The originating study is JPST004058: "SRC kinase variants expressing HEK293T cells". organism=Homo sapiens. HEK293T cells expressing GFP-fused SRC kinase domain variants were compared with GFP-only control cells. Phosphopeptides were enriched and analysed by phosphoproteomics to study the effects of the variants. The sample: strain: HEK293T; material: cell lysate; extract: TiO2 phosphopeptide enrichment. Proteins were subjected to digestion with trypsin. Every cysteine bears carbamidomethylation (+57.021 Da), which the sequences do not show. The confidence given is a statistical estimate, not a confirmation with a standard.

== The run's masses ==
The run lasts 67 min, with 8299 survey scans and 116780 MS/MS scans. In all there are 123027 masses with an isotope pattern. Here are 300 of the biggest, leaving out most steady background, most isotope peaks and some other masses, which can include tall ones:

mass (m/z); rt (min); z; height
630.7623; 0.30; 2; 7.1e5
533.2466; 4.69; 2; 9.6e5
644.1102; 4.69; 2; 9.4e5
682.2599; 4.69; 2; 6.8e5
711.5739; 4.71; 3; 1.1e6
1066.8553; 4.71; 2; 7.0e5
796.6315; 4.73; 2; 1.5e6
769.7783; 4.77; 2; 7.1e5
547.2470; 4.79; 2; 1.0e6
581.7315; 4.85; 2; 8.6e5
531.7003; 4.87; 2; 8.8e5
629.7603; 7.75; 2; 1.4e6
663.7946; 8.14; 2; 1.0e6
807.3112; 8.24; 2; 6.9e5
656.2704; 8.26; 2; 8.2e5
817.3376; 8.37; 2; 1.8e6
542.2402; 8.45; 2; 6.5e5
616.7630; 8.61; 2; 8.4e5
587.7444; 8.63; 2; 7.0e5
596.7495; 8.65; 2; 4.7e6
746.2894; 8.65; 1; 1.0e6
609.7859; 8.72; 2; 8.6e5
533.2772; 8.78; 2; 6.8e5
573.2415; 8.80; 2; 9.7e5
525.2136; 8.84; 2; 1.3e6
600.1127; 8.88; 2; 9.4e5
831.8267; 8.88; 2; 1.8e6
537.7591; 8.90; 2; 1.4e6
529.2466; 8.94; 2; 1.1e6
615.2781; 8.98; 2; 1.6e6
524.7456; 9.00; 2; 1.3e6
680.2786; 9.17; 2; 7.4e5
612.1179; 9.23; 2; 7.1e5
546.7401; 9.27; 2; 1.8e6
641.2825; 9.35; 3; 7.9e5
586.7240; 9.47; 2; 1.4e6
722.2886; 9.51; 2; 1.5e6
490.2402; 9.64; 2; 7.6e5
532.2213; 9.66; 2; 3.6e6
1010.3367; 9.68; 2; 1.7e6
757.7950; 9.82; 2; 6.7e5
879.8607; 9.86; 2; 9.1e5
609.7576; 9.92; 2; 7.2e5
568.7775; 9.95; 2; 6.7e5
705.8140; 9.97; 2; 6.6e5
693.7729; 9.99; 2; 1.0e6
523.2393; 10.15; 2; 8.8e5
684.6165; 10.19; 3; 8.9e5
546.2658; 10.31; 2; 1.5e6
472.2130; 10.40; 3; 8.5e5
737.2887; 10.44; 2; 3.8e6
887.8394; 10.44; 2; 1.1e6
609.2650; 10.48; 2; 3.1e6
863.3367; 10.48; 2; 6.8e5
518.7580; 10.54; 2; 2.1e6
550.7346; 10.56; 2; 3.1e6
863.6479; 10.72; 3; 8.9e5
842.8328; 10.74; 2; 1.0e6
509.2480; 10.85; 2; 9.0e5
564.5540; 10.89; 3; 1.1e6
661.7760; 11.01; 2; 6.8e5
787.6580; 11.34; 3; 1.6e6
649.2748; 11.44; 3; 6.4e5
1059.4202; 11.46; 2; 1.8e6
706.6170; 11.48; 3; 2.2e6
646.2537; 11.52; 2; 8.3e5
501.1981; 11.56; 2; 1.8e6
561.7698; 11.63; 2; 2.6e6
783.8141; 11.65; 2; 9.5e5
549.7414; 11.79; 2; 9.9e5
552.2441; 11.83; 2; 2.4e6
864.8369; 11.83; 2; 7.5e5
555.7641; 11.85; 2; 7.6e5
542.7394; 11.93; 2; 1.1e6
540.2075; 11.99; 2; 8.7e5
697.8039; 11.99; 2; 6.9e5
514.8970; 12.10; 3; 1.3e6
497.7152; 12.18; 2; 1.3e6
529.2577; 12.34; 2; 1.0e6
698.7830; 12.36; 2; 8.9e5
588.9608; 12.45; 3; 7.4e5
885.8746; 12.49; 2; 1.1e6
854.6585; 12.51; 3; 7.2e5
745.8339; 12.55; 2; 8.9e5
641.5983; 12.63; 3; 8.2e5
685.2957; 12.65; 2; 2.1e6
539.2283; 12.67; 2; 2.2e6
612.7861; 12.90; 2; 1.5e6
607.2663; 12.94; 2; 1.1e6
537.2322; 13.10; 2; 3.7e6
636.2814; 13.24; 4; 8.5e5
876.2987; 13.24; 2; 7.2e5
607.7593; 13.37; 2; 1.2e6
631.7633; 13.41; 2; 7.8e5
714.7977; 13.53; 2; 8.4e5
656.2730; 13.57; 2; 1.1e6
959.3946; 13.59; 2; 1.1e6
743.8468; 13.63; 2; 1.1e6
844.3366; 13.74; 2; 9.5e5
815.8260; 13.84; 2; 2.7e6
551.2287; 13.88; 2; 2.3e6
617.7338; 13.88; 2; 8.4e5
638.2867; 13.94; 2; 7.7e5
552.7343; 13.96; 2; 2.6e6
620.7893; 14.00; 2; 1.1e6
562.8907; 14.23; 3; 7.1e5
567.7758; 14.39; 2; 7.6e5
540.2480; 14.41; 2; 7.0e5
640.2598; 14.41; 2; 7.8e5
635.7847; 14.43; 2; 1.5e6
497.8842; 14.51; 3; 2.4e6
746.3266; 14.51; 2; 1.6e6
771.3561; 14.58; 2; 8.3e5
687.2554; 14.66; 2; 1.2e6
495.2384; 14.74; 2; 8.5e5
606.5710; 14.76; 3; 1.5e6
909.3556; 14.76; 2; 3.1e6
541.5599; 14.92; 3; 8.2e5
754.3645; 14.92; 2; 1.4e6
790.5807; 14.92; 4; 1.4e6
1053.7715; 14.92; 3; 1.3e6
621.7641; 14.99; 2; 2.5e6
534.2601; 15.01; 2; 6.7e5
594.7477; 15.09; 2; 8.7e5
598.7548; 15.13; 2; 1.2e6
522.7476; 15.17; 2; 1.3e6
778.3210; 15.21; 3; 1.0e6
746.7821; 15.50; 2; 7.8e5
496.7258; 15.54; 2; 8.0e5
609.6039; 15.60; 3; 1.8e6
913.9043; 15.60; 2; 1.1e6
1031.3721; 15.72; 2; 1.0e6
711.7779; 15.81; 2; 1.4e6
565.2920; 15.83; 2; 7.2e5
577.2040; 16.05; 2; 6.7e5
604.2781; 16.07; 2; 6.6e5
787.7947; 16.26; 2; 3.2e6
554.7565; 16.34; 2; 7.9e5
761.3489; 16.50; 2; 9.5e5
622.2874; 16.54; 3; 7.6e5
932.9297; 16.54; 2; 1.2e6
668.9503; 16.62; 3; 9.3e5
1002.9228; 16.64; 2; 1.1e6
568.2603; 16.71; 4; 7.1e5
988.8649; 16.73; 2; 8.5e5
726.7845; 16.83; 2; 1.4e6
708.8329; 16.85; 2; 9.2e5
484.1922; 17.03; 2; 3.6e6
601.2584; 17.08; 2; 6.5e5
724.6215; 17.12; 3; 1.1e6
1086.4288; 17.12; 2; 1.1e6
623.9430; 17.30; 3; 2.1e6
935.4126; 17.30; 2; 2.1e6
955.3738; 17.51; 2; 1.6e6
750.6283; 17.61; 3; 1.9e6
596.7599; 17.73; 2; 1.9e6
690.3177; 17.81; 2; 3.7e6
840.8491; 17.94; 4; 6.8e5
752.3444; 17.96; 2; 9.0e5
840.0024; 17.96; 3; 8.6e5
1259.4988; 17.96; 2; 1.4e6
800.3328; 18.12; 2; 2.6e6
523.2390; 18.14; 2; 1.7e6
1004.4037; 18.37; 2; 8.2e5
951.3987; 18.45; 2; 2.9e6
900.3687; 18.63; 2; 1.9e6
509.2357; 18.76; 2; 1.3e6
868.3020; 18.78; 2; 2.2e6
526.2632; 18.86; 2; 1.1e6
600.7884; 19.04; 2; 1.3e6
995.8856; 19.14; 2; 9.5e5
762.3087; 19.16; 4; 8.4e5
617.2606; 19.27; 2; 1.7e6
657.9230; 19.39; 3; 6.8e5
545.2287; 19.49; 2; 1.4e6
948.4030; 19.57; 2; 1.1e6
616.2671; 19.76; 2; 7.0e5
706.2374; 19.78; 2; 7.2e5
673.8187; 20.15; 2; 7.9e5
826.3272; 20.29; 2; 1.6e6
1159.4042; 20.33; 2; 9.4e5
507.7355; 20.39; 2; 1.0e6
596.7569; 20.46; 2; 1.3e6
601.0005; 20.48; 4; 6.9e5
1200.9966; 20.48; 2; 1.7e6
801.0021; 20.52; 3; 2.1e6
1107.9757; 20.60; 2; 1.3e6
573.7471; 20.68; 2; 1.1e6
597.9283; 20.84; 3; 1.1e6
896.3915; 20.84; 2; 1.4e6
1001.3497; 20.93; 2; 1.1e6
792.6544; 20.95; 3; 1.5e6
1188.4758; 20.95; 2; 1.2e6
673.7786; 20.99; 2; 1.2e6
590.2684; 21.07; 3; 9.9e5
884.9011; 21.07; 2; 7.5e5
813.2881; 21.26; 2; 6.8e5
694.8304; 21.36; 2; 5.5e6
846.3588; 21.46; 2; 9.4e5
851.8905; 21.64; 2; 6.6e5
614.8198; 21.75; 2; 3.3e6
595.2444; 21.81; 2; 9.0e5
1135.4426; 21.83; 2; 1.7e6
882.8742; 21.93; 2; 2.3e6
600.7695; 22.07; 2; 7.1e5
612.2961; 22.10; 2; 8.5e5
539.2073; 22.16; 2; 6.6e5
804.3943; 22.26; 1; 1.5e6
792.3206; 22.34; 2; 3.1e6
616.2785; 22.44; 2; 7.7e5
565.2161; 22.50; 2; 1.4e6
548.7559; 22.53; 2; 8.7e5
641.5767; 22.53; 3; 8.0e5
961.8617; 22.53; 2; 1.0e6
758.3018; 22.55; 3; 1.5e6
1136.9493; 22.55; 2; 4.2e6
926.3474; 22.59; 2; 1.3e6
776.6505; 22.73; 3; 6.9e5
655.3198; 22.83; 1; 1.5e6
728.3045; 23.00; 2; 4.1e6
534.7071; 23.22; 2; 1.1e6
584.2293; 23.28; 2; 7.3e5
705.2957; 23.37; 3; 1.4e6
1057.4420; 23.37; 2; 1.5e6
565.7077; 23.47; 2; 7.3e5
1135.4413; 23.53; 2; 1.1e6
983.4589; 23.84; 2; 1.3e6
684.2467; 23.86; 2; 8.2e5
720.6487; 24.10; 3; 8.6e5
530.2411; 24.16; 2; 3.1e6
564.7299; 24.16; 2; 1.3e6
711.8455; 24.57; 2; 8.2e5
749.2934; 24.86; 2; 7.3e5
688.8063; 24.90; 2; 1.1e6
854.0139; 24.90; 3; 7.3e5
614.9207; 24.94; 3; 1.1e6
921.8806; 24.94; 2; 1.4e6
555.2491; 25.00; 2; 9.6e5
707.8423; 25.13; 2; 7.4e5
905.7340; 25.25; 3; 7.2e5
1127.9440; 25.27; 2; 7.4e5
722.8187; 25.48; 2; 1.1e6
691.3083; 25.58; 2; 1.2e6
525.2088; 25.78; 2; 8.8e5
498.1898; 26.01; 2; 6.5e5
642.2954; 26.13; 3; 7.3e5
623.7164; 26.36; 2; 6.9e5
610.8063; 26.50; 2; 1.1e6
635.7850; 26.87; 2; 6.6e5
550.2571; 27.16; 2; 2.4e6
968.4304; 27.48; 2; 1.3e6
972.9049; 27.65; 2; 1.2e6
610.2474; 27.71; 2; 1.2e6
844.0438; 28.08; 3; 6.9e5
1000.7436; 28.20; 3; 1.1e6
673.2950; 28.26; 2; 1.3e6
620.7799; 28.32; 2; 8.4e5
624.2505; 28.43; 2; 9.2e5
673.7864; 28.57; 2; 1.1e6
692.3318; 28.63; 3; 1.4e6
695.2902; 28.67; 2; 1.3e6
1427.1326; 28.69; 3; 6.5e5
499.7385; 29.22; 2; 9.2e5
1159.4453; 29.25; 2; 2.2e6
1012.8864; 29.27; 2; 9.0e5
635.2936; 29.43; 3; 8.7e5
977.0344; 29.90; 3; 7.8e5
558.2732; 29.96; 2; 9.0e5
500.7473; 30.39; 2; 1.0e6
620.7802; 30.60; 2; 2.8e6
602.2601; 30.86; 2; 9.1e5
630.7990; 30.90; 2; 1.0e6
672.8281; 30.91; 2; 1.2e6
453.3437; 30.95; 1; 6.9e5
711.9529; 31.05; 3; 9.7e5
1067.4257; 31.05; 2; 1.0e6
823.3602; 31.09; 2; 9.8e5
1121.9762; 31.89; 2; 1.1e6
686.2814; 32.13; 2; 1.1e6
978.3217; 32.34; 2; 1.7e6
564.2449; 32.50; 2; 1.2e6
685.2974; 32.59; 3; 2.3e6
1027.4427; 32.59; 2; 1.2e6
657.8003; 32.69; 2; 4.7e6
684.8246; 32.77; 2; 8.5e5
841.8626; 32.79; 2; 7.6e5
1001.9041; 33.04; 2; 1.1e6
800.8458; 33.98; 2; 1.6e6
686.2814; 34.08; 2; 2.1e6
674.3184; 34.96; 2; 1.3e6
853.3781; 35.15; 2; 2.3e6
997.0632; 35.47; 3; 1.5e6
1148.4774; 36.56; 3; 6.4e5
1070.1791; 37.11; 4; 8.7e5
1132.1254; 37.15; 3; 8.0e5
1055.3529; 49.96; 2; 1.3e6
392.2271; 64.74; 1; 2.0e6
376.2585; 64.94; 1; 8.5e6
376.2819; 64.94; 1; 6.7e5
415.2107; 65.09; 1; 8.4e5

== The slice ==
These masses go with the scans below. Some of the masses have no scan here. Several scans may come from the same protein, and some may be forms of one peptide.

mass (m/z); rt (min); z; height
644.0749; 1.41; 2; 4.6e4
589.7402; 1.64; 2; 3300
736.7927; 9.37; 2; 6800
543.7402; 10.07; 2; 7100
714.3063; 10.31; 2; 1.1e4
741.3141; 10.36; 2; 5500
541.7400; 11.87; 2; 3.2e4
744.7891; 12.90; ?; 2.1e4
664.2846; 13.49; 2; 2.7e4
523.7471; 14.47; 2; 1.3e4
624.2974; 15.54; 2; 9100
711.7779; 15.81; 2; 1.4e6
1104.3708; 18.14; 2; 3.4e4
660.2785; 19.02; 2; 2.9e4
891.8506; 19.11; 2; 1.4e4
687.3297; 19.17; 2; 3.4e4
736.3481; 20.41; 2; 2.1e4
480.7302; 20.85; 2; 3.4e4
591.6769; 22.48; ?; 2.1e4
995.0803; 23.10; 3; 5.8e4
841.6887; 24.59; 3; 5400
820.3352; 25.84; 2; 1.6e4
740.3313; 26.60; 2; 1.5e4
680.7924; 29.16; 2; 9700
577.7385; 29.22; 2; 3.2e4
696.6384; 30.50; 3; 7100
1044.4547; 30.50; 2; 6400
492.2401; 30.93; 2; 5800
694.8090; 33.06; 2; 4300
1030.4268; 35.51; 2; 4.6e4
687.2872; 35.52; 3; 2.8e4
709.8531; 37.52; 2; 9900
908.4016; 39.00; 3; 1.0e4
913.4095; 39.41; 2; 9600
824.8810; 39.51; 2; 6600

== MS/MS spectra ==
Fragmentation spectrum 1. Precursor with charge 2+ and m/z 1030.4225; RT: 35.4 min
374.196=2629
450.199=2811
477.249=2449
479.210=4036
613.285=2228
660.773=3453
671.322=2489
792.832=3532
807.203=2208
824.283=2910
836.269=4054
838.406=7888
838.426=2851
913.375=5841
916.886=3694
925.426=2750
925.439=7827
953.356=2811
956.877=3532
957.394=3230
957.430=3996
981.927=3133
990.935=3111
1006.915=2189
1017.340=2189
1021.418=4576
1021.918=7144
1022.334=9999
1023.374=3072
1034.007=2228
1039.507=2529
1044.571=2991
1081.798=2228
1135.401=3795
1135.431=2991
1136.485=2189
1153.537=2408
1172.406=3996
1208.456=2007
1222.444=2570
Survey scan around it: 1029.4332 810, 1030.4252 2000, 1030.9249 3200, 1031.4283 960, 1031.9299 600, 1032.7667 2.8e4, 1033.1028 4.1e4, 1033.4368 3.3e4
Matches:
#1 FSGWY(+79.97)DADLSPAGHEEAK [0.90]
From: Phosphoglycerate mutase 1 (PGAM1, P18669)
Ions assigned: y5 = 613.29, b6 = 836.27, y8 = 838.41, y16++ = 913.38, y9 = 925.44, y17++ = 956.88, precursor-H2O++ = 1021.42, precursor-NH3++ = 1021.92, b8 = 1022.33, b9 = 1135.40, y11 = 1153.54, b10 = 1222.44

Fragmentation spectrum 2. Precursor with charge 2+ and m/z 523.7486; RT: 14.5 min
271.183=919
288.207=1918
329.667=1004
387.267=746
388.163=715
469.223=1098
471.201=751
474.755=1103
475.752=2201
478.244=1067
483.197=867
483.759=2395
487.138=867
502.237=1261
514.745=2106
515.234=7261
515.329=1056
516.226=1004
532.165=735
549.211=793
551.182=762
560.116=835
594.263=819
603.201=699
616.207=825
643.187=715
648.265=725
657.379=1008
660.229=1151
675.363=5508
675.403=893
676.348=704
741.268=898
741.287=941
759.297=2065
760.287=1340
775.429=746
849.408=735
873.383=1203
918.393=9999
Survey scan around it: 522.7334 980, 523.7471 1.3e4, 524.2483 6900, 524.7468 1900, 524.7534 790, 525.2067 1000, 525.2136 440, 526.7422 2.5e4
Matches:
#1 KY(+79.97)CQVIR [0.99]
From: Large ribosomal subunit protein uL3 (RPL3, P39023)
Ions assigned: y2 = 288.21, y5-NH3++ = 329.67, y3 = 387.27, precursor-H3PO4++ = 474.76, precursor-H2O++ = 514.75, precursor-NH3++ = 515.23, y4 = 515.33, b3 = 532.17, b4-NH3 = 643.19, b4 = 660.23, y5 = 675.36, b5-H2O = 741.29, b5 = 759.30, y6 = 918.39

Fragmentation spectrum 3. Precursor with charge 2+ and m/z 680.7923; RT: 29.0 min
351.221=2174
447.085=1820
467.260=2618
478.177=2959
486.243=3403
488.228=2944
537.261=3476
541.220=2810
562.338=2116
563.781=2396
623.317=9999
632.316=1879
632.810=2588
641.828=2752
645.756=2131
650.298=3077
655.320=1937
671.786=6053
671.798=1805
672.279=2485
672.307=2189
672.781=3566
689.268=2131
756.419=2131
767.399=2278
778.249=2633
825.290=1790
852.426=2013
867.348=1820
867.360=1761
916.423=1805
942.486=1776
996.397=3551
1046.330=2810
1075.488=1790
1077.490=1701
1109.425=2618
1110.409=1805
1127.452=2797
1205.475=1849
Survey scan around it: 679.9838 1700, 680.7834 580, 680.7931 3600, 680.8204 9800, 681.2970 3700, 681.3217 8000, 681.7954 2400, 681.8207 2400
Matches:
#1 RPPWSY(+79.97)EMSK [0.85]
From: Guanine nucleotide-binding protein-like 1 (GNL1, P36915)
Ions assigned: b3 = 351.22, precursor-H2O++ = 671.79, precursor-NH3++ = 672.28, precursor-NH3++ iso1 = 672.78, b6 = 867.36, b7 = 996.40, b8-H2O = 1109.43, b8-NH3 = 1110.41, b8 = 1127.45

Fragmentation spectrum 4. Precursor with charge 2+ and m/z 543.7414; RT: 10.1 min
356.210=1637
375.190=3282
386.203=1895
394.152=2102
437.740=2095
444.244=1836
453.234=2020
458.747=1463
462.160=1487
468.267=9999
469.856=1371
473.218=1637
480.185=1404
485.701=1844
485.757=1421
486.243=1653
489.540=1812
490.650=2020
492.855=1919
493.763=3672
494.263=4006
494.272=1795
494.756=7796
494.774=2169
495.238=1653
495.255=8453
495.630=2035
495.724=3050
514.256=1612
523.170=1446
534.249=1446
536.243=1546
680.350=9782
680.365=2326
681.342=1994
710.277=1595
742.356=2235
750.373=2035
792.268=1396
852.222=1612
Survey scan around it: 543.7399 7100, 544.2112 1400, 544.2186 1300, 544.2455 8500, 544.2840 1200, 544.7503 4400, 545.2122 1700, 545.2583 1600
Matches:
#1 (-17.03)-QKS(+79.97)PDGVHR [0.90]
From: Histone-lysine N-methyltransferase 2B (KMT2B, Q9UMN6)
Ions assigned: y7-H3PO4++ = 375.19, y4 = 468.27, precursor-H3PO4++ = 494.76, precursor-H3PO4++ iso1 = 495.26, y6 = 680.35

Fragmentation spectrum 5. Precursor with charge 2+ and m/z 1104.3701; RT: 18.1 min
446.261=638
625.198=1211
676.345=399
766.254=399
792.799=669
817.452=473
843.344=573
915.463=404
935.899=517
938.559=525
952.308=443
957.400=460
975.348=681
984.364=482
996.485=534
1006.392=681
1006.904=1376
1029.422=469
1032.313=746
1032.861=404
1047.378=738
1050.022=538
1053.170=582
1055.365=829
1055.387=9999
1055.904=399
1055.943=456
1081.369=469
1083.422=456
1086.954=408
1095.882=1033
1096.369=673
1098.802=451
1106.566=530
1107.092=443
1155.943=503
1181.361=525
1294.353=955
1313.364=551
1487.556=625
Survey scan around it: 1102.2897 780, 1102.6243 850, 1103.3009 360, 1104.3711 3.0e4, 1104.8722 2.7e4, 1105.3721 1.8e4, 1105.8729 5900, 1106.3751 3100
Matches:
#1 GRES(+79.97)DEDT(+79.97)EDAS(+79.97)ETDLAK [0.55]
#2 GRES(+79.97)DEDT(+79.97)EDASET(+79.97)DLAK [0.25]
From: Sin3 histone deacetylase corepressor complex component SDS3 (SUDS3, Q9H7L9), if the peptide is right
Ions assigned under the best match: y4 = 446.26, b5 = 625.20, y6 = 676.35, y7 = 843.34, b8-H3PO4 = 952.31, y9 = 1029.42, precursor-H3PO4++ = 1055.39, b10 = 1294.35

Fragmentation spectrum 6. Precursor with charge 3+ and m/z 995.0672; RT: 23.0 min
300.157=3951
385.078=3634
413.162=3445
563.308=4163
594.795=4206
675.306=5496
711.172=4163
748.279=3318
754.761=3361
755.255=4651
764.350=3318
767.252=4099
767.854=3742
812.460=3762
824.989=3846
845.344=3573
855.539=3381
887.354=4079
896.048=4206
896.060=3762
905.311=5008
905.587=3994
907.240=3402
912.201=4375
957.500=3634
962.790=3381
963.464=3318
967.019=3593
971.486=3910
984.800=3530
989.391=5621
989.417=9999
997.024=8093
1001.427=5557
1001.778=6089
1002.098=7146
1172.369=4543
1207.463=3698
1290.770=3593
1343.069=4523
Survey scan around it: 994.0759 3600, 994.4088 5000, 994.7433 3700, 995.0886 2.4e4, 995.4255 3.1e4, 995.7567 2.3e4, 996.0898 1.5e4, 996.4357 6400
Matches:
#1 YCTETSGVHGDSPY(+79.97)GSGTMDTHSLESK [0.45]
From: Supervillin (SVIL, O95425), if the peptide is right
Ions assigned: y5 = 563.31, y13++ = 675.31, y15++ = 845.34, precursor-NH3+++ = 989.39, b11 = 1207.46

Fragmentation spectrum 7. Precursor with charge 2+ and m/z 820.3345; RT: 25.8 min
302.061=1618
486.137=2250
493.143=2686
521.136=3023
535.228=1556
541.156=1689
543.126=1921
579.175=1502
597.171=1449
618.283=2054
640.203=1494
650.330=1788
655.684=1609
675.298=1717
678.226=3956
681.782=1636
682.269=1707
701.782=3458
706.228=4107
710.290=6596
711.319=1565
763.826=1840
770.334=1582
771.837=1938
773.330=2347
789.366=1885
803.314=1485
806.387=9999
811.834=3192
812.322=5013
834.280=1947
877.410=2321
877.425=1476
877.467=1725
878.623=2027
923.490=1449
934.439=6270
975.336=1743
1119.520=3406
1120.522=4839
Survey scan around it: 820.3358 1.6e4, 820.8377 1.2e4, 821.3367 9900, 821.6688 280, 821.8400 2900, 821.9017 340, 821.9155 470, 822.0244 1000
Matches:
#1 GYGY(+79.97)GQGAGTLNMDR [0.98]
From: Cysteine and glycine-rich protein 2 (CSRP2, Q16527)
Ions assigned: internal GY(+79.97)GQ = 486.14, b4 = 521.14, y4 = 535.23, a6 = 678.23, y12++ = 681.78, y13-NH3++ = 701.78, b6 = 706.23, y13++ = 710.29, y7-NH3 = 789.37, y7 = 806.39, precursor-NH3++ = 811.83, b8 = 834.28, y8 = 877.43, y9 = 934.44, b10-NH3 = 975.34, y11 = 1119.52

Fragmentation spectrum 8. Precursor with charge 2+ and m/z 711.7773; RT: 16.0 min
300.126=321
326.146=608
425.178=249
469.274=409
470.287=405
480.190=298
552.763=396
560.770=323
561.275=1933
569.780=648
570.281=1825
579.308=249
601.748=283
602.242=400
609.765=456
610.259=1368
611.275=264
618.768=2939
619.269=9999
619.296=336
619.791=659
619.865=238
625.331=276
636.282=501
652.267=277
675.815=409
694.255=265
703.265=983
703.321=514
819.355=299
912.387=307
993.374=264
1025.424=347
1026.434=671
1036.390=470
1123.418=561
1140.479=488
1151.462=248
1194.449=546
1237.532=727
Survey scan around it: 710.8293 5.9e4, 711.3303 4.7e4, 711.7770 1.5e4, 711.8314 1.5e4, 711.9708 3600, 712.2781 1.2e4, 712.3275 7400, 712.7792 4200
Matches:
#1 NNASTDY(+79.97)DLSDK [0.45]
#2 NNASTDYDLS(+79.97)DK [0.35]
#3 NNAST(+79.97)DYDLSDK [0.05]
From: Large ribosomal subunit protein uL3 (RPL3, P39023)
Ions assigned under the best match: b3 = 300.13, precursor-NH3++ = 703.27, y8 = 1036.39, y9 = 1123.42, y10 = 1194.45

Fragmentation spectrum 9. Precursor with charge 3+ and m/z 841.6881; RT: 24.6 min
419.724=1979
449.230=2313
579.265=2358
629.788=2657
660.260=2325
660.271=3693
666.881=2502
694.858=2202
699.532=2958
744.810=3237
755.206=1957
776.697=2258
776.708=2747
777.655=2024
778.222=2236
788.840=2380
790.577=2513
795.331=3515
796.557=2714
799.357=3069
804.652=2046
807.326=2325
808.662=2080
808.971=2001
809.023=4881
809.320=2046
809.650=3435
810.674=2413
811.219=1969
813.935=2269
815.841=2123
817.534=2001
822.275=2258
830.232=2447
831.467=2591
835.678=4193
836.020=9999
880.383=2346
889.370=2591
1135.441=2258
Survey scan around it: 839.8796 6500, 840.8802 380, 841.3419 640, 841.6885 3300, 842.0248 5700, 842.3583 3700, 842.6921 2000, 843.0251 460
Matches: no reliable match

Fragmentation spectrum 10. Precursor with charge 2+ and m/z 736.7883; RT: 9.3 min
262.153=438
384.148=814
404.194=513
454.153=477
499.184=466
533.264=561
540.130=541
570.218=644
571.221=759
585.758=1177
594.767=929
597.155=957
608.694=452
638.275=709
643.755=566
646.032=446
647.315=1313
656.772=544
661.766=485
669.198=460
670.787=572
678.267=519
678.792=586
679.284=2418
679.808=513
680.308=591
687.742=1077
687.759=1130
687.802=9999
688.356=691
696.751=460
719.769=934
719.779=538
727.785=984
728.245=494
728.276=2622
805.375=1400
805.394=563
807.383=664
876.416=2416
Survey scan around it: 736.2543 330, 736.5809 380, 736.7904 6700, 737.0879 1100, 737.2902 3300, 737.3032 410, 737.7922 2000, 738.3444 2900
Matches:
#1 GES(+79.97)ENAGTNQETR [0.90]
From: Serine/arginine-rich splicing factor 4 (SRSF4, Q08170)
Ions assigned: b5-H3PO4 = 499.18, y4 = 533.26, internal ES(+79.97)EN = 540.13, b6-H3PO4 = 570.22, y11-H3PO4++ = 594.77, b5 = 597.16, y11++ = 643.76, y5 = 647.32, precursor-H3PO4++ = 687.80, precursor-H2O++ = 727.79, precursor-NH3++ = 728.28, y7 = 805.38, y8 = 876.42

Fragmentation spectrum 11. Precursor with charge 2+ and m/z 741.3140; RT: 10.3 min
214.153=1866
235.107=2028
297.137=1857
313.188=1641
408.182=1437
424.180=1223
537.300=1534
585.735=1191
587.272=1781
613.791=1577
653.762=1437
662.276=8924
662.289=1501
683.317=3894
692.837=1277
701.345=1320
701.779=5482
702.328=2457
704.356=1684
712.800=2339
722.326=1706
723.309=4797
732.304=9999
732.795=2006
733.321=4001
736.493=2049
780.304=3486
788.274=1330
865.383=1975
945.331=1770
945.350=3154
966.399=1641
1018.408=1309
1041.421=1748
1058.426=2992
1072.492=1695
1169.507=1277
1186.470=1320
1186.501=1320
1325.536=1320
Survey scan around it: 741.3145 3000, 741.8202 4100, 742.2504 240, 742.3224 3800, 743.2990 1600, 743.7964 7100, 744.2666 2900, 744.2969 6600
Matches:
#1 GTHQLY(+79.97)STSHDR [0.99]
From: U3 small nucleolar RNA-interacting protein 2 (RRP9, O43818)
Ions assigned: y10-NH3++ = 653.76, y10++ = 662.28, y6 = 702.33, y11++ = 712.80, precursor-H2O++ = 732.30, precursor-NH3++ = 732.80, b6 = 780.30, y7 = 945.35, y8-NH3 = 1041.42, y8 = 1058.43, y9 = 1186.50

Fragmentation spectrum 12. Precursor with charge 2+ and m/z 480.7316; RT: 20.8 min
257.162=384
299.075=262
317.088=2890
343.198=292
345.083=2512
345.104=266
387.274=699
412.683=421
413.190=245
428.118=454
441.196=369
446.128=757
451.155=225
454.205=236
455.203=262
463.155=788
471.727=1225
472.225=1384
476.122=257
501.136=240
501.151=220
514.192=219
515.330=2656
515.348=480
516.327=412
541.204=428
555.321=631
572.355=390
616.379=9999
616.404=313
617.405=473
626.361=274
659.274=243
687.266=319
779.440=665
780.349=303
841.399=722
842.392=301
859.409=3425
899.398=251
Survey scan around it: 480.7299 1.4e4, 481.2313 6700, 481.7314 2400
Matches:
#1 TY(+79.97)TQLVR [0.99]
From: U5 small nuclear ribonucleoprotein 200 kDa helicase (SNRNP200, O75643)
Ions assigned: y2-NH3 = 257.16, a2 = 317.09, internal TQL = 343.20, b2 = 345.08, y3 = 387.27, b3-H2O = 428.12, b3 = 446.13, precursor-H2O++ = 471.73, precursor-NH3++ = 472.23, y4 = 515.33, y5 = 616.38, b5 = 687.27, y6-H2O = 841.40, y6-NH3 = 842.39, y6 = 859.41

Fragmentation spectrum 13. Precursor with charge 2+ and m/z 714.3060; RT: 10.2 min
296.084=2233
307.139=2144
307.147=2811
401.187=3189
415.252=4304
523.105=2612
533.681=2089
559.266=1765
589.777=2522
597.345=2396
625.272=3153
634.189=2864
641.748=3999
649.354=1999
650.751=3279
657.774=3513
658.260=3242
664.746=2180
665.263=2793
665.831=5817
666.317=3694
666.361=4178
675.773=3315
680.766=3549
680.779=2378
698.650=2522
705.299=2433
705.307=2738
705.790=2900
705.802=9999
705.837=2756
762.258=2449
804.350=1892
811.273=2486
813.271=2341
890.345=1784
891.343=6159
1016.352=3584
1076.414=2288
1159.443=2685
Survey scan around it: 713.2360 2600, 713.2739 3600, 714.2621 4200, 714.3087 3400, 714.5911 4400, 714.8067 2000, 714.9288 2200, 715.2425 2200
Matches:
#1 IHTGEKPY(+79.97)DCK [0.99]
From: Zinc finger protein 709 (ZNF709, Q8N972) (or a close relative)
Ions assigned: y2 = 307.15, y10++ = 657.77, b6 = 666.36, precursor-H2O++ = 705.30, precursor-NH3++ = 705.79, y5 = 762.26, y6 = 890.35, y8 = 1076.41, y9-H2O = 1159.44

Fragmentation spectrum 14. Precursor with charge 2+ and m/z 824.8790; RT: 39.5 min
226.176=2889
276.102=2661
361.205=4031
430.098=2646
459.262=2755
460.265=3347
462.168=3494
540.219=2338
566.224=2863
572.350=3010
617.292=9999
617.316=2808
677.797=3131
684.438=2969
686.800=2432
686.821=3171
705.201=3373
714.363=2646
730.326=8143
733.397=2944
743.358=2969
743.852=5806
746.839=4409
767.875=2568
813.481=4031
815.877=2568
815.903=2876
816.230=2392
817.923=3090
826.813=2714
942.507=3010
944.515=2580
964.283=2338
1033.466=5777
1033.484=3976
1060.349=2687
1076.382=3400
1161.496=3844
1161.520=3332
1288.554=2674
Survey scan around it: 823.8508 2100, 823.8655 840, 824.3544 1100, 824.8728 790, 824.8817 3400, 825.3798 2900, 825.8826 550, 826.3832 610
Matches:
#1 YPNIELS(+79.97)YEVVDK [0.65]
#2 YPNIELSY(+79.97)EVVDK [0.20]
From: U5 small nuclear ribonucleoprotein 200 kDa helicase (SNRNP200, O75643)
Ions assigned under the best match: y3 = 361.21, b5 = 617.29, y12++ = 743.36, precursor-H2O++ = 815.88, y9 = 1161.50, b10 = 1288.55

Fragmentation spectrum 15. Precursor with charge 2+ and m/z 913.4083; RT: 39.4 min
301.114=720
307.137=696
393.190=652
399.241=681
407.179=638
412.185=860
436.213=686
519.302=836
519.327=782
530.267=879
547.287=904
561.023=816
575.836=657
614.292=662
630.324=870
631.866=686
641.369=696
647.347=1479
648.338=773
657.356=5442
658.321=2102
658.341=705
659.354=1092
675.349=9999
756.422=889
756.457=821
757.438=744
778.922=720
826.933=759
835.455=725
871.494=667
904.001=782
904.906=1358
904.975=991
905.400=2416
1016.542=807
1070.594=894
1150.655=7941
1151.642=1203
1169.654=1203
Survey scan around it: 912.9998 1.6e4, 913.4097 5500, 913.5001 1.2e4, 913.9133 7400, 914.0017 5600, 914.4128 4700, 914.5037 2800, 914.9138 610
Matches:
#1 KNEGVIEFVS(+79.97)YSDMK [0.25]
#2 KNEGVIEFVSYS(+79.97)DMK [0.25]
#3 KNEGVIEFVSY(+79.97)SDMK [0.05]
From: Serine/arginine-rich splicing factor 4 (SRSF4, Q08170), if the peptide is right
Ions assigned under the best match: b4-NH3 = 412.19, b6 = 641.37, precursor-NH3++ = 904.91, precursor-NH3++ iso1 = 905.40, b9 = 1016.54

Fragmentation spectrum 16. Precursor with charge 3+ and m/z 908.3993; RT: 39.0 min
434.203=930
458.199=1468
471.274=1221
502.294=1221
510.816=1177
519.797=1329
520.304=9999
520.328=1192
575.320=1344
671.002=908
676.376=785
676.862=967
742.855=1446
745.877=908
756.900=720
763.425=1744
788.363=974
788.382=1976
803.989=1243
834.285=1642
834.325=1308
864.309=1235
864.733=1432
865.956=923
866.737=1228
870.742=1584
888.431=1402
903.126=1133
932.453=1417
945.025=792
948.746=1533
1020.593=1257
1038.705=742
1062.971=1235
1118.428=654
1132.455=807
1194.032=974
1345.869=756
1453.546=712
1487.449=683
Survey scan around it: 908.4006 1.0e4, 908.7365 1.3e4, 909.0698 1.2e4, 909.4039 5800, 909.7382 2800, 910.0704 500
Matches:
#1 VDENENCSSLGS(+79.97)PSEPPQTLDLVR [0.65]
#2 VDENENCSS(+79.97)LGSPSEPPQTLDLVR [0.10]
#3 VDENENCSSLGSPS(+79.97)EPPQTLDLVR [0.05]
#4 VDENENCS(+79.97)SLGSPSEPPQTLDLVR [0.05]
From: Regulation of nuclear pre-mRNA domain-containing protein 1A (RPRD1A, Q96P16)
Ions assigned under the best match: y8++ = 471.27, y4 = 502.29, y9++ = 519.80, y10-H2O++ = 575.32, y12++ = 676.38, y14++ = 788.38, y16++ = 888.43, y9-H2O = 1020.59

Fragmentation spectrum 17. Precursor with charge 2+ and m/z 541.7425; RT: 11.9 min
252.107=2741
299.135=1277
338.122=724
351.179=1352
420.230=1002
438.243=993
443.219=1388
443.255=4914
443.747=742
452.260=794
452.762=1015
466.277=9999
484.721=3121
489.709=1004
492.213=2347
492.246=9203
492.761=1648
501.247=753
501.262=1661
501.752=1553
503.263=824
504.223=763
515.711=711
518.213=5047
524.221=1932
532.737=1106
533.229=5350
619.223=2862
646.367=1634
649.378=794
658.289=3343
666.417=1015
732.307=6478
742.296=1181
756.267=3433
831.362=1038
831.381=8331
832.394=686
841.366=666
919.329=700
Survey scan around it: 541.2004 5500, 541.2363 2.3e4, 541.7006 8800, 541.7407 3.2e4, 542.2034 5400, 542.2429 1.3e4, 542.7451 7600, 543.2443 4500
Matches:
#1 NHVY(+79.97)GERK [0.45]
From: Histone-lysine N-methyltransferase PRDM16 (PRDM16, Q9HAZ2), if the peptide is right
Ions assigned: b2 = 252.11, b3 = 351.18, y7++ = 484.72, precursor-H3PO4++ = 492.76, precursor-H2O++ = 532.74, precursor-NH3++ = 533.23, y5 = 732.31, y6 = 831.38, b7-NH3 = 919.33

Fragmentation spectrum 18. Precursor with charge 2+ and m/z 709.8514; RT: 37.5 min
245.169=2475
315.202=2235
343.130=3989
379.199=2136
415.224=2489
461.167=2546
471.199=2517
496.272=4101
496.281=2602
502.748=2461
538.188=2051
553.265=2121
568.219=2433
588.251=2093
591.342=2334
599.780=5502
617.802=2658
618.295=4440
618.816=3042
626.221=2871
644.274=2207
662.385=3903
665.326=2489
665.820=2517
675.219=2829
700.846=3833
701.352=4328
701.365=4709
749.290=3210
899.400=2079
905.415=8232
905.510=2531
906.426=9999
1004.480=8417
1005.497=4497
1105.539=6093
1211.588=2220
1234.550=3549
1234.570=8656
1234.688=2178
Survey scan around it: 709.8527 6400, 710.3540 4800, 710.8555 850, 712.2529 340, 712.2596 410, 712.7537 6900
Matches:
#1 AIETVY(+79.97)AAYLPK [0.99]
From: DNA mismatch repair protein Mlh1 (MLH1, P40692)
Ions assigned: b4 = 415.22, b5-H2O = 496.28, y8++ = 502.75, y9++ = 553.27, y5 = 591.34, y10++ = 617.80, y6 = 662.39, y11-H2O++ = 665.33, y11-NH3++ = 665.82, precursor-H2O++ = 700.85, precursor-NH3++ = 701.35, b8 = 899.40, y7 = 905.42, y8 = 1004.48, y9 = 1105.54, y10 = 1234.57

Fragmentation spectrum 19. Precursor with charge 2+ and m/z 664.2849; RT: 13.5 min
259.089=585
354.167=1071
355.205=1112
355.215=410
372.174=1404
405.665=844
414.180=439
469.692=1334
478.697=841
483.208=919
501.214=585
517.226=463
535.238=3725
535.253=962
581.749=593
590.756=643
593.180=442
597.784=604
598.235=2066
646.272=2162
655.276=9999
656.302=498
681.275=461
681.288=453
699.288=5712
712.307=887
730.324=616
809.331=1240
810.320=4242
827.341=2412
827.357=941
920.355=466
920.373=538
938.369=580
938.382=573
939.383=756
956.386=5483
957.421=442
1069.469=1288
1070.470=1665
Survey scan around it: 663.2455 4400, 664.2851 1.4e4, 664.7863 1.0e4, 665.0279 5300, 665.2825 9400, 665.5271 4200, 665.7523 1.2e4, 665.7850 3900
Matches:
#1 EELEQTY(+79.97)HAK [0.99]
From: Lamin-B1 (LMNB1, P20700)
Ions assigned: b2 = 259.09, b3-H2O = 354.17, y3 = 355.21, b3 = 372.17, y6-NH3++ = 405.67, y6++ = 414.18, y7-H2O++ = 469.69, y7++ = 478.70, b4-H2O = 483.21, b4 = 501.21, y8++ = 535.24, y9-H2O++ = 590.76, y4 = 598.24, precursor-H2O++ = 655.28, y5-H2O = 681.28, y5 = 699.29, b6-H2O = 712.31, b6 = 730.32, y6-H2O = 809.33, y6-NH3 = 810.32, y6 = 827.34, y7-H2O = 938.38, y7 = 956.39, y8 = 1069.47, y8 iso1 = 1070.47

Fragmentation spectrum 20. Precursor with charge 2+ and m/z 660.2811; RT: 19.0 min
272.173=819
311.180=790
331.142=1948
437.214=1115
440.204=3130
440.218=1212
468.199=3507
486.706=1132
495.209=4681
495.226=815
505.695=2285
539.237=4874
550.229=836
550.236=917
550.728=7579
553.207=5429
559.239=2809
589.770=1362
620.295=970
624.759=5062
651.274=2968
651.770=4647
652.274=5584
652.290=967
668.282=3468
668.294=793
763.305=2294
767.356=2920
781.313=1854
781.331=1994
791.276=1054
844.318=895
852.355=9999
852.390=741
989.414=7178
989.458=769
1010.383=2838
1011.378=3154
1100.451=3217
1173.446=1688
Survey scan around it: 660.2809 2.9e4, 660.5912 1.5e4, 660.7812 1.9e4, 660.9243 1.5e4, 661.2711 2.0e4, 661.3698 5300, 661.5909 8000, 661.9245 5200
Matches:
#1 AMQHAEVY(+79.97)YK [0.98]
From: Protein PBDC1 (PBDC1, Q9BVG4)
Ions assigned: b3 = 331.14, internal HAEV = 437.21, a4 = 440.20, b4 = 468.20, y7++ = 495.21, b8++ = 505.70, b5 = 539.24, y8-H2O++ = 550.24, y8-NH3++ = 550.73, y3 = 553.21, y8++ = 559.24, y9++ = 624.76, precursor-H2O++ = 651.27, precursor-NH3++ = 651.77, y4 = 652.27, b6 = 668.28, y5-H2O = 763.31, b7 = 767.36, y5 = 781.31, y6 = 852.36, y7 = 989.41, b8 = 1010.38, b8 iso1 = 1011.38, y8-NH3 = 1100.45, b9 = 1173.45

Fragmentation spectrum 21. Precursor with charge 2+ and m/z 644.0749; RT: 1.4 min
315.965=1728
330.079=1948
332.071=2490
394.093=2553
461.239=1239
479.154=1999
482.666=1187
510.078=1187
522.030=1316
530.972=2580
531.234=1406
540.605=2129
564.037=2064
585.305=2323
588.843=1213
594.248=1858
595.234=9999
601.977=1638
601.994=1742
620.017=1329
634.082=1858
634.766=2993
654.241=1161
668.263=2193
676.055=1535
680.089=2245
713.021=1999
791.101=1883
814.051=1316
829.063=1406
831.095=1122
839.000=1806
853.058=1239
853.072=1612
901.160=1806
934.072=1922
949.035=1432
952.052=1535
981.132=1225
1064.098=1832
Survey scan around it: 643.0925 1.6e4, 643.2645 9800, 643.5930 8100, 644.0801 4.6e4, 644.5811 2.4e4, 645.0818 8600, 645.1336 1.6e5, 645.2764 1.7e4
Matches: not identified

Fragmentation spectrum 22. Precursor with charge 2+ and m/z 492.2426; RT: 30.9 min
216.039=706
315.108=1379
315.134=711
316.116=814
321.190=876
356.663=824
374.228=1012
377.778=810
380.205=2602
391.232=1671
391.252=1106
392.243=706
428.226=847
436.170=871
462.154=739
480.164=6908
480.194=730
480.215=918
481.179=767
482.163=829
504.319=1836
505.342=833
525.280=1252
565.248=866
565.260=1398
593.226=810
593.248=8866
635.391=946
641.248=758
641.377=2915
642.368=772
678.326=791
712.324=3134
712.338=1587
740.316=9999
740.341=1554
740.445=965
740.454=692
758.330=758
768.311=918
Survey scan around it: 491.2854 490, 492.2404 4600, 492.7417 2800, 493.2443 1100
Matches:
#1 Y(+79.97)VHLFPK [0.99]
From: U5 small nuclear ribonucleoprotein 200 kDa helicase (SNRNP200, O75643)
Ions assigned: a1 = 216.04, a2 = 315.11, y5++ = 321.19, y3 = 391.23, b3-H2O = 462.15, b3 = 480.16, y4 = 504.32, b4 = 593.25, y5 = 641.38, a5 = 712.32, b5 = 740.32, y6 = 740.45

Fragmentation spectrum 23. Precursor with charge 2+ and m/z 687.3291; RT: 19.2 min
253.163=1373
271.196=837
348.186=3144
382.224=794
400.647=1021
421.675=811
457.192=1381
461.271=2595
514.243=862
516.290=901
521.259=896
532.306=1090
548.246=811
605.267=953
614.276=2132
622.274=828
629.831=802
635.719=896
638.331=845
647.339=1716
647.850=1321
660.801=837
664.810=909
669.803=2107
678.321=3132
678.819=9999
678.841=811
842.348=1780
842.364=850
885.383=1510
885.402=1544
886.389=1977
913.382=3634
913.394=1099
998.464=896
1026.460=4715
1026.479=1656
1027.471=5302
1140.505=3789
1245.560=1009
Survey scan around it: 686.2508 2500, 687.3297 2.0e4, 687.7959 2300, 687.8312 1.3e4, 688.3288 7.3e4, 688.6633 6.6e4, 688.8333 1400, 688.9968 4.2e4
Matches:
#1 LREY(+79.97)EAALNSK [0.99]
From: Lamin-B1 (LMNB1, P20700)
Ions assigned: b2-NH3 = 253.16, y3 = 348.19, b6++ = 421.68, b7++ = 457.19, y4 = 461.27, y5 = 532.31, b10-H2O++ = 605.27, b10++ = 614.28, y10-NH3++ = 622.27, precursor-H3PO4++ = 638.33, precursor-H2O++ = 678.32, precursor-NH3++ = 678.82, b6 = 842.35, a7 = 885.38, b7 = 913.38, a8 = 998.46, b8 = 1026.46, b8 iso1 = 1027.47, b9 = 1140.51

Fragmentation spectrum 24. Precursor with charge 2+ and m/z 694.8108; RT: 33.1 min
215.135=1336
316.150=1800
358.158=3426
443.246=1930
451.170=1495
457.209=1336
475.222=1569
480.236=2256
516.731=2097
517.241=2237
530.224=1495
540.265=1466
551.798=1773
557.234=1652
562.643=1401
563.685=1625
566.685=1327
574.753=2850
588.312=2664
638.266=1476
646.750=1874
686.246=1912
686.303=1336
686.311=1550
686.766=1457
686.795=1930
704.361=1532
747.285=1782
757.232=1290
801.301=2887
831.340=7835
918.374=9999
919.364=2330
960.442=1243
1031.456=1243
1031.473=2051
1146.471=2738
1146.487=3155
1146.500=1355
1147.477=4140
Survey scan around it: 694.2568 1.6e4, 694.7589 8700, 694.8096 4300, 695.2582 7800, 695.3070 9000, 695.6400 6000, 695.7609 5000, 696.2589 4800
Matches:
#1 LEDLSY(+79.97)LDGQR [0.99]
From: Protein TANC1 (TANC1, Q9C0D5)
Ions assigned: a2 = 215.14, internal DLS = 316.15, b3 = 358.16, y7-NH3++ = 451.17, y4-H2O = 457.21, y4 = 475.22, b5-H2O = 540.27, internal LSY(+79.97)L = 557.23, y5 = 588.31, y10++ = 638.27, precursor-NH3++ = 686.30, b6 = 801.30, y6 = 831.34, y7 = 918.37, y8 = 1031.46, y9 = 1146.49

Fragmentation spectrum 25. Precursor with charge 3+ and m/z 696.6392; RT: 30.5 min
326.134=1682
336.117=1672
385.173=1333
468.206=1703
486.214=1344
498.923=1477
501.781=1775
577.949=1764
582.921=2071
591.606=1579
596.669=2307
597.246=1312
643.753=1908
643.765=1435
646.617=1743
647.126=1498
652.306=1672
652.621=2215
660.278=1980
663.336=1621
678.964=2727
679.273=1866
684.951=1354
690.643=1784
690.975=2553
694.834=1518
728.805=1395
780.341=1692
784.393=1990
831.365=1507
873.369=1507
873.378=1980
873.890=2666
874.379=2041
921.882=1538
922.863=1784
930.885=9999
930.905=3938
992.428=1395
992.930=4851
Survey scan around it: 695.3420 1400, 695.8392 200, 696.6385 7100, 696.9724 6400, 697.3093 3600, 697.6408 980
Matches:
#1 NLDSTTVAIHDEEIY(+79.97)CK [0.90]
From: Cysteine and glycine-rich protein 2 (CSRP2, Q16527)
Ions assigned: b3-NH3 = 326.13, y9++ = 643.77, y10++ = 679.27, precursor-H2O+++ = 690.64, precursor-NH3+++ = 690.98, y11++ = 728.81, b8-H2O = 784.39, y14++ = 873.38, y15-H2O++ = 921.88, y15++ = 930.89

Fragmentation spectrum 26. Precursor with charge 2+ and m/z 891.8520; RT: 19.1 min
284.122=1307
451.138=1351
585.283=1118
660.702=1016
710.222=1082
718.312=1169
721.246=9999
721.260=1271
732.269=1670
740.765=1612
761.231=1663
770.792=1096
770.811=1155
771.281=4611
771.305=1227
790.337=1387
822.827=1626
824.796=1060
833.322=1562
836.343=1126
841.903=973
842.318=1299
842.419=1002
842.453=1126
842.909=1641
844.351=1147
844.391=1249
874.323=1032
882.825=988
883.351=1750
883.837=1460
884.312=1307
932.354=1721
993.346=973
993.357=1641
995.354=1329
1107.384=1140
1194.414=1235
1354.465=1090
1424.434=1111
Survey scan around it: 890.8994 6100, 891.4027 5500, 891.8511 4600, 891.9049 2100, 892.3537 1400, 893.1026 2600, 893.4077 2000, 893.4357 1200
Matches:
#1 ELVSCSNCTDY(+79.97)QAR [0.99]
From: Serine--tRNA ligase, cytoplasmic (SARS1, P49591)
Ions assigned: y11++ = 721.25, y5 = 732.27, y12++ = 770.79, b7 = 790.34, y6 = 833.32, precursor-H2O++ = 882.83, b8-H2O = 932.35, y7 = 993.35, y8 = 1107.38, y9 = 1194.41, y10 = 1354.47, y11-NH3 = 1424.43

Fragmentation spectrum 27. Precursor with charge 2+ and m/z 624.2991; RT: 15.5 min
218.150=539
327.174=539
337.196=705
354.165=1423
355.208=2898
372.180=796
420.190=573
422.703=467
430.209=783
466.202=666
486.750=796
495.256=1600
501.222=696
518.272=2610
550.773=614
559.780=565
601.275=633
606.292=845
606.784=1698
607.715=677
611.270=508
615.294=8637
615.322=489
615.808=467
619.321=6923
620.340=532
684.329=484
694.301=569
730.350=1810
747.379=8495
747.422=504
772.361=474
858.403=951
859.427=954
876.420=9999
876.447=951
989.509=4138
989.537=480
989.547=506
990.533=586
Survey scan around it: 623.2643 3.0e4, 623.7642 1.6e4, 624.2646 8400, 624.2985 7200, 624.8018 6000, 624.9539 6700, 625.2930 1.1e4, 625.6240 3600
Relative to scan 19, the neutral mass is about 79.97 Da lighter. Recurring here: scan 19's b3, b4 and y3. Moved by the same mass: scan 19's y4 to 518.27, y5 to 619.32, y6 to 747.38, y7 to 876.42, y8 to 989.51.
Matches:
#1 EELEQTYHAK [0.99]
From: Lamin-B1 (LMNB1, P20700)
Ions assigned: y2 = 218.15, y3-H2O = 337.20, b3-H2O = 354.17, y3 = 355.21, b3 = 372.18, y7-NH3++ = 430.21, y8-NH3++ = 486.75, y8++ = 495.26, b4 = 501.22, y4 = 518.27, y9-H2O++ = 550.77, y9++ = 559.78, b5-H2O = 611.27, precursor-H2O++ = 615.29, y5 = 619.32, y6-NH3 = 730.35, y6 = 747.38, y7-H2O = 858.40, y7 = 876.42, y8 = 989.51

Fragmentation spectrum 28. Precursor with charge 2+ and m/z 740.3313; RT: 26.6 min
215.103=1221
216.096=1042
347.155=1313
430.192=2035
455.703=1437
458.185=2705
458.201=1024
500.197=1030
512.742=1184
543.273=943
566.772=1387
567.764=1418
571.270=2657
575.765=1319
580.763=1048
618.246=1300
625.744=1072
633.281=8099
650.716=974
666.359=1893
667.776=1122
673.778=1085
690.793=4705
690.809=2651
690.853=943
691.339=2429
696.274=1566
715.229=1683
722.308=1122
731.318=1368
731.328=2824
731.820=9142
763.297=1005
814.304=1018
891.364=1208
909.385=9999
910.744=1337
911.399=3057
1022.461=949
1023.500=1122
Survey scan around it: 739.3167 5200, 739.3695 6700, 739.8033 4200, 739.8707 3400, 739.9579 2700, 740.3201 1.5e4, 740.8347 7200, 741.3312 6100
Matches:
#1 VDDQIY(+79.97)SEFRK [0.99]
From: Protein PBDC1 (PBDC1, Q9BVG4)
Ions assigned: b2 = 215.10, a4 = 430.19, b4 = 458.19, a5 = 543.27, y8-H2O++ = 566.77, b5 = 571.27, y8++ = 575.77, y9++ = 633.28, y5 = 666.36, y10++ = 690.79, precursor-H3PO4++ = 691.34, precursor-H2O++ = 731.33, precursor-NH3++ = 731.82, b6 = 814.30, y6-H2O = 891.36, y6 = 909.39, y7 = 1022.46

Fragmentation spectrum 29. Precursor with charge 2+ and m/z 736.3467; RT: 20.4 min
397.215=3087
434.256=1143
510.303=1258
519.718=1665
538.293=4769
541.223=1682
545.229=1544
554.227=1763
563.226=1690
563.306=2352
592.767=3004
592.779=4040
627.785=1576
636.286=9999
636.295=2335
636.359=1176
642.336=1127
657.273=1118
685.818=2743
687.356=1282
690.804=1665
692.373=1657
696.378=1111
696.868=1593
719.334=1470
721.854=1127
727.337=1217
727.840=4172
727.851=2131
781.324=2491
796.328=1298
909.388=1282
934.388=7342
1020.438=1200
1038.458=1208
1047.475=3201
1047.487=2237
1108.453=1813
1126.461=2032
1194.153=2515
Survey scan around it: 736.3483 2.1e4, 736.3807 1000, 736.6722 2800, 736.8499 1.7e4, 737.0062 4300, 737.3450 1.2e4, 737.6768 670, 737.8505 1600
Matches:
#1 TVSHLY(+79.97)QESISK [0.99]
From: Protein TANC1 (TANC1, Q9C0D5)
Ions assigned: y4 = 434.26, a5 = 510.30, b8++ = 519.72, b5 = 538.29, b9-H2O++ = 554.23, b9++ = 563.23, y5 = 563.31, y9++ = 592.77, y10-NH3++ = 627.79, y10++ = 636.29, y11++ = 685.82, precursor-H3PO4++ = 687.36, precursor-H2O++ = 727.34, precursor-NH3++ = 727.84, b6 = 781.32, b7 = 909.39, y7 = 934.39, b8-H2O = 1020.44, y8 = 1047.48, b9-NH3 = 1108.45

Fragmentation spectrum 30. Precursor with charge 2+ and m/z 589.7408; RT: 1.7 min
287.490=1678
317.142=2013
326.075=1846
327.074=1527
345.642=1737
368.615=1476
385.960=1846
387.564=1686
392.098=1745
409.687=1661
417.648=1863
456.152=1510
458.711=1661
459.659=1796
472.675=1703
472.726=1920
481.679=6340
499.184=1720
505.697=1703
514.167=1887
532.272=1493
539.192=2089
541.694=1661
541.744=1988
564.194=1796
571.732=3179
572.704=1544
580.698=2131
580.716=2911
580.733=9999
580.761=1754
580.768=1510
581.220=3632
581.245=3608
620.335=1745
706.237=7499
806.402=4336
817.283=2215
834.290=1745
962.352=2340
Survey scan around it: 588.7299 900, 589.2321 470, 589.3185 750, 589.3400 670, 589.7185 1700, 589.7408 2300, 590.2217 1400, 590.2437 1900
Matches:
#1 EY(+79.97)GETESKR [0.90]
From: Supervillin (SVIL, O95425)
Ions assigned: precursor-H2O++ = 580.73, precursor-NH3++ = 581.22, y5 = 620.34, y7 = 806.40

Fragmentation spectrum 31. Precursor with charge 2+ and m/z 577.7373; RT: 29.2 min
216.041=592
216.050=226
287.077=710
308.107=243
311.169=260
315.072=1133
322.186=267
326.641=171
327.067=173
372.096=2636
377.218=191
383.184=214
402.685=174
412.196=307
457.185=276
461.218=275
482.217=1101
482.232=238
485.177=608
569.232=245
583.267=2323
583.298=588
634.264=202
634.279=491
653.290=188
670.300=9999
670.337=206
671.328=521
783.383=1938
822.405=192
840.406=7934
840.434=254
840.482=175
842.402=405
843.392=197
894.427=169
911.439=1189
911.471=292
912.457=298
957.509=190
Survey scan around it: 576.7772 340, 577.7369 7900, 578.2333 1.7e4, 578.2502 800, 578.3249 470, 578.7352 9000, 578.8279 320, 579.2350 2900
Matches:
#1 Y(+79.97)AGLSTCFR [0.99]
From: Serine--tRNA ligase, cytoplasmic (SARS1, P49591)
Ions assigned: a1 = 216.04, a2 = 287.08, internal CF = 308.11, b2 = 315.07, y2 = 322.19, y5-H2O++ = 326.64, b3 = 372.10, y6-H2O++ = 383.18, y7-NH3++ = 412.20, a4 = 457.19, y3 = 482.22, b4 = 485.18, precursor-NH3++ = 569.23, y4 = 583.27, y5 = 670.30, y6 = 783.38, y7-H2O = 822.41, y7 = 840.41, y8-NH3 = 894.43, y8 = 911.44

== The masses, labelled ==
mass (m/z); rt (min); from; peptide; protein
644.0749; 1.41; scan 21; not assigned; -
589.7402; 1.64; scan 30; EY(+79.97)GETESKR; SVIL
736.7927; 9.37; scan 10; GES(+79.97)ENAGTNQETR; SRSF4
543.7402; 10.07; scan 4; (-17.03)-QKS(+79.97)PDGVHR; KMT2B
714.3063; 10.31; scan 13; IHTGEKPY(+79.97)DCK; ZNF709 (or a close relative)
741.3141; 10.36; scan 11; GTHQLY(+79.97)STSHDR; RRP9
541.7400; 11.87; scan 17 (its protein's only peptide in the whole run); NHVY(+79.97)GERK (only a guess); PRDM16, if the peptide is right (rests on one peptide)
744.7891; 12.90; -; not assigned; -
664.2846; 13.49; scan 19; EELEQTY(+79.97)HAK; LMNB1
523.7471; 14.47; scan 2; KY(+79.97)CQVIR; RPL3
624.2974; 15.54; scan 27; EELEQTYHAK; LMNB1
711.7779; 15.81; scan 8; NNASTDY(+79.97)DLSDK (site uncertain); RPL3
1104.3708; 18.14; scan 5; GRES(+79.97)DEDT(+79.97)EDAS(+79.97)ETDLAK (uncertain); SUDS3, if the peptide is right
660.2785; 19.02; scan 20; AMQHAEVY(+79.97)YK; PBDC1
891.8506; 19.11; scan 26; ELVSCSNCTDY(+79.97)QAR; SARS1
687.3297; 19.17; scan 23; LREY(+79.97)EAALNSK; LMNB1
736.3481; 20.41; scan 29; TVSHLY(+79.97)QESISK; TANC1
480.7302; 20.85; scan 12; TY(+79.97)TQLVR; SNRNP200
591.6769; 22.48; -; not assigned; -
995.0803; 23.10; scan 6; YCTETSGVHGDSPY(+79.97)GSGTMDTHSLESK (only a guess); SVIL, if the peptide is right
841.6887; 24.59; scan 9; not assigned; -
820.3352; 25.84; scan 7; GYGY(+79.97)GQGAGTLNMDR; CSRP2
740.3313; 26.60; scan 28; VDDQIY(+79.97)SEFRK; PBDC1
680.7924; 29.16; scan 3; RPPWSY(+79.97)EMSK; GNL1
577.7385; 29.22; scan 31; Y(+79.97)AGLSTCFR; SARS1
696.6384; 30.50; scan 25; NLDSTTVAIHDEEIY(+79.97)CK; CSRP2
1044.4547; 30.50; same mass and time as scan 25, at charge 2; NLDSTTVAIHDEEIY(+79.97)CK; CSRP2
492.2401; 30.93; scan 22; Y(+79.97)VHLFPK; SNRNP200
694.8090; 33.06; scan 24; LEDLSY(+79.97)LDGQR; TANC1
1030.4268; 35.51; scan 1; FSGWY(+79.97)DADLSPAGHEEAK; PGAM1
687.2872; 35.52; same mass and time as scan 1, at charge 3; FSGWY(+79.97)DADLSPAGHEEAK; PGAM1
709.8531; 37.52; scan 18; AIETVY(+79.97)AAYLPK; MLH1
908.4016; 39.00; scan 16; VDENENCSSLGS(+79.97)PSEPPQTLDLVR (site uncertain); RPRD1A
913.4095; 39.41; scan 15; KNEGVIEFVS(+79.97)YSDMK (only a guess); SRSF4, if the peptide is right
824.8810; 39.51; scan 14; YPNIELS(+79.97)YEVVDK (site uncertain); SNRNP200

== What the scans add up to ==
- Scans 2 and 8: 2 peptides of Large ribosomal subunit protein uL3 (RPL3, P39023). These scans cover residues 155-161 and 301-312 of its 403 residues.
- Scans 7 and 25: 2 peptides of Cysteine and glycine-rich protein 2 (CSRP2, Q16527). These scans cover residues 43-59 and 70-84 of its 193 residues.
- Scans 12, 14 and 22: 3 peptides of U5 small nuclear ribonucleoprotein 200 kDa helicase (SNRNP200, O75643). These scans cover residues 604-610, 1177-1183 and 2014-2026 of its 2136 residues.
- Scans 19, 23 and 27: 2 peptides of Lamin-B1 (LMNB1, P20700). These scans cover residues 135-145 and 262-271 of its 586 residues.
- Scans 20 and 28: 2 peptides of Protein PBDC1 (PBDC1, Q9BVG4). These scans cover residues 43-52 and 67-77 of its 233 residues.
- Scans 24 and 29: 2 peptides of Protein TANC1 (TANC1, Q9C0D5). These scans cover residues 322-332 and 1822-1833 of its 1861 residues.
- Scans 26 and 31: 2 peptides of Serine--tRNA ligase, cytoplasmic (SARS1, P49591). These scans cover residues 294-302 and 391-404 of its 514 residues.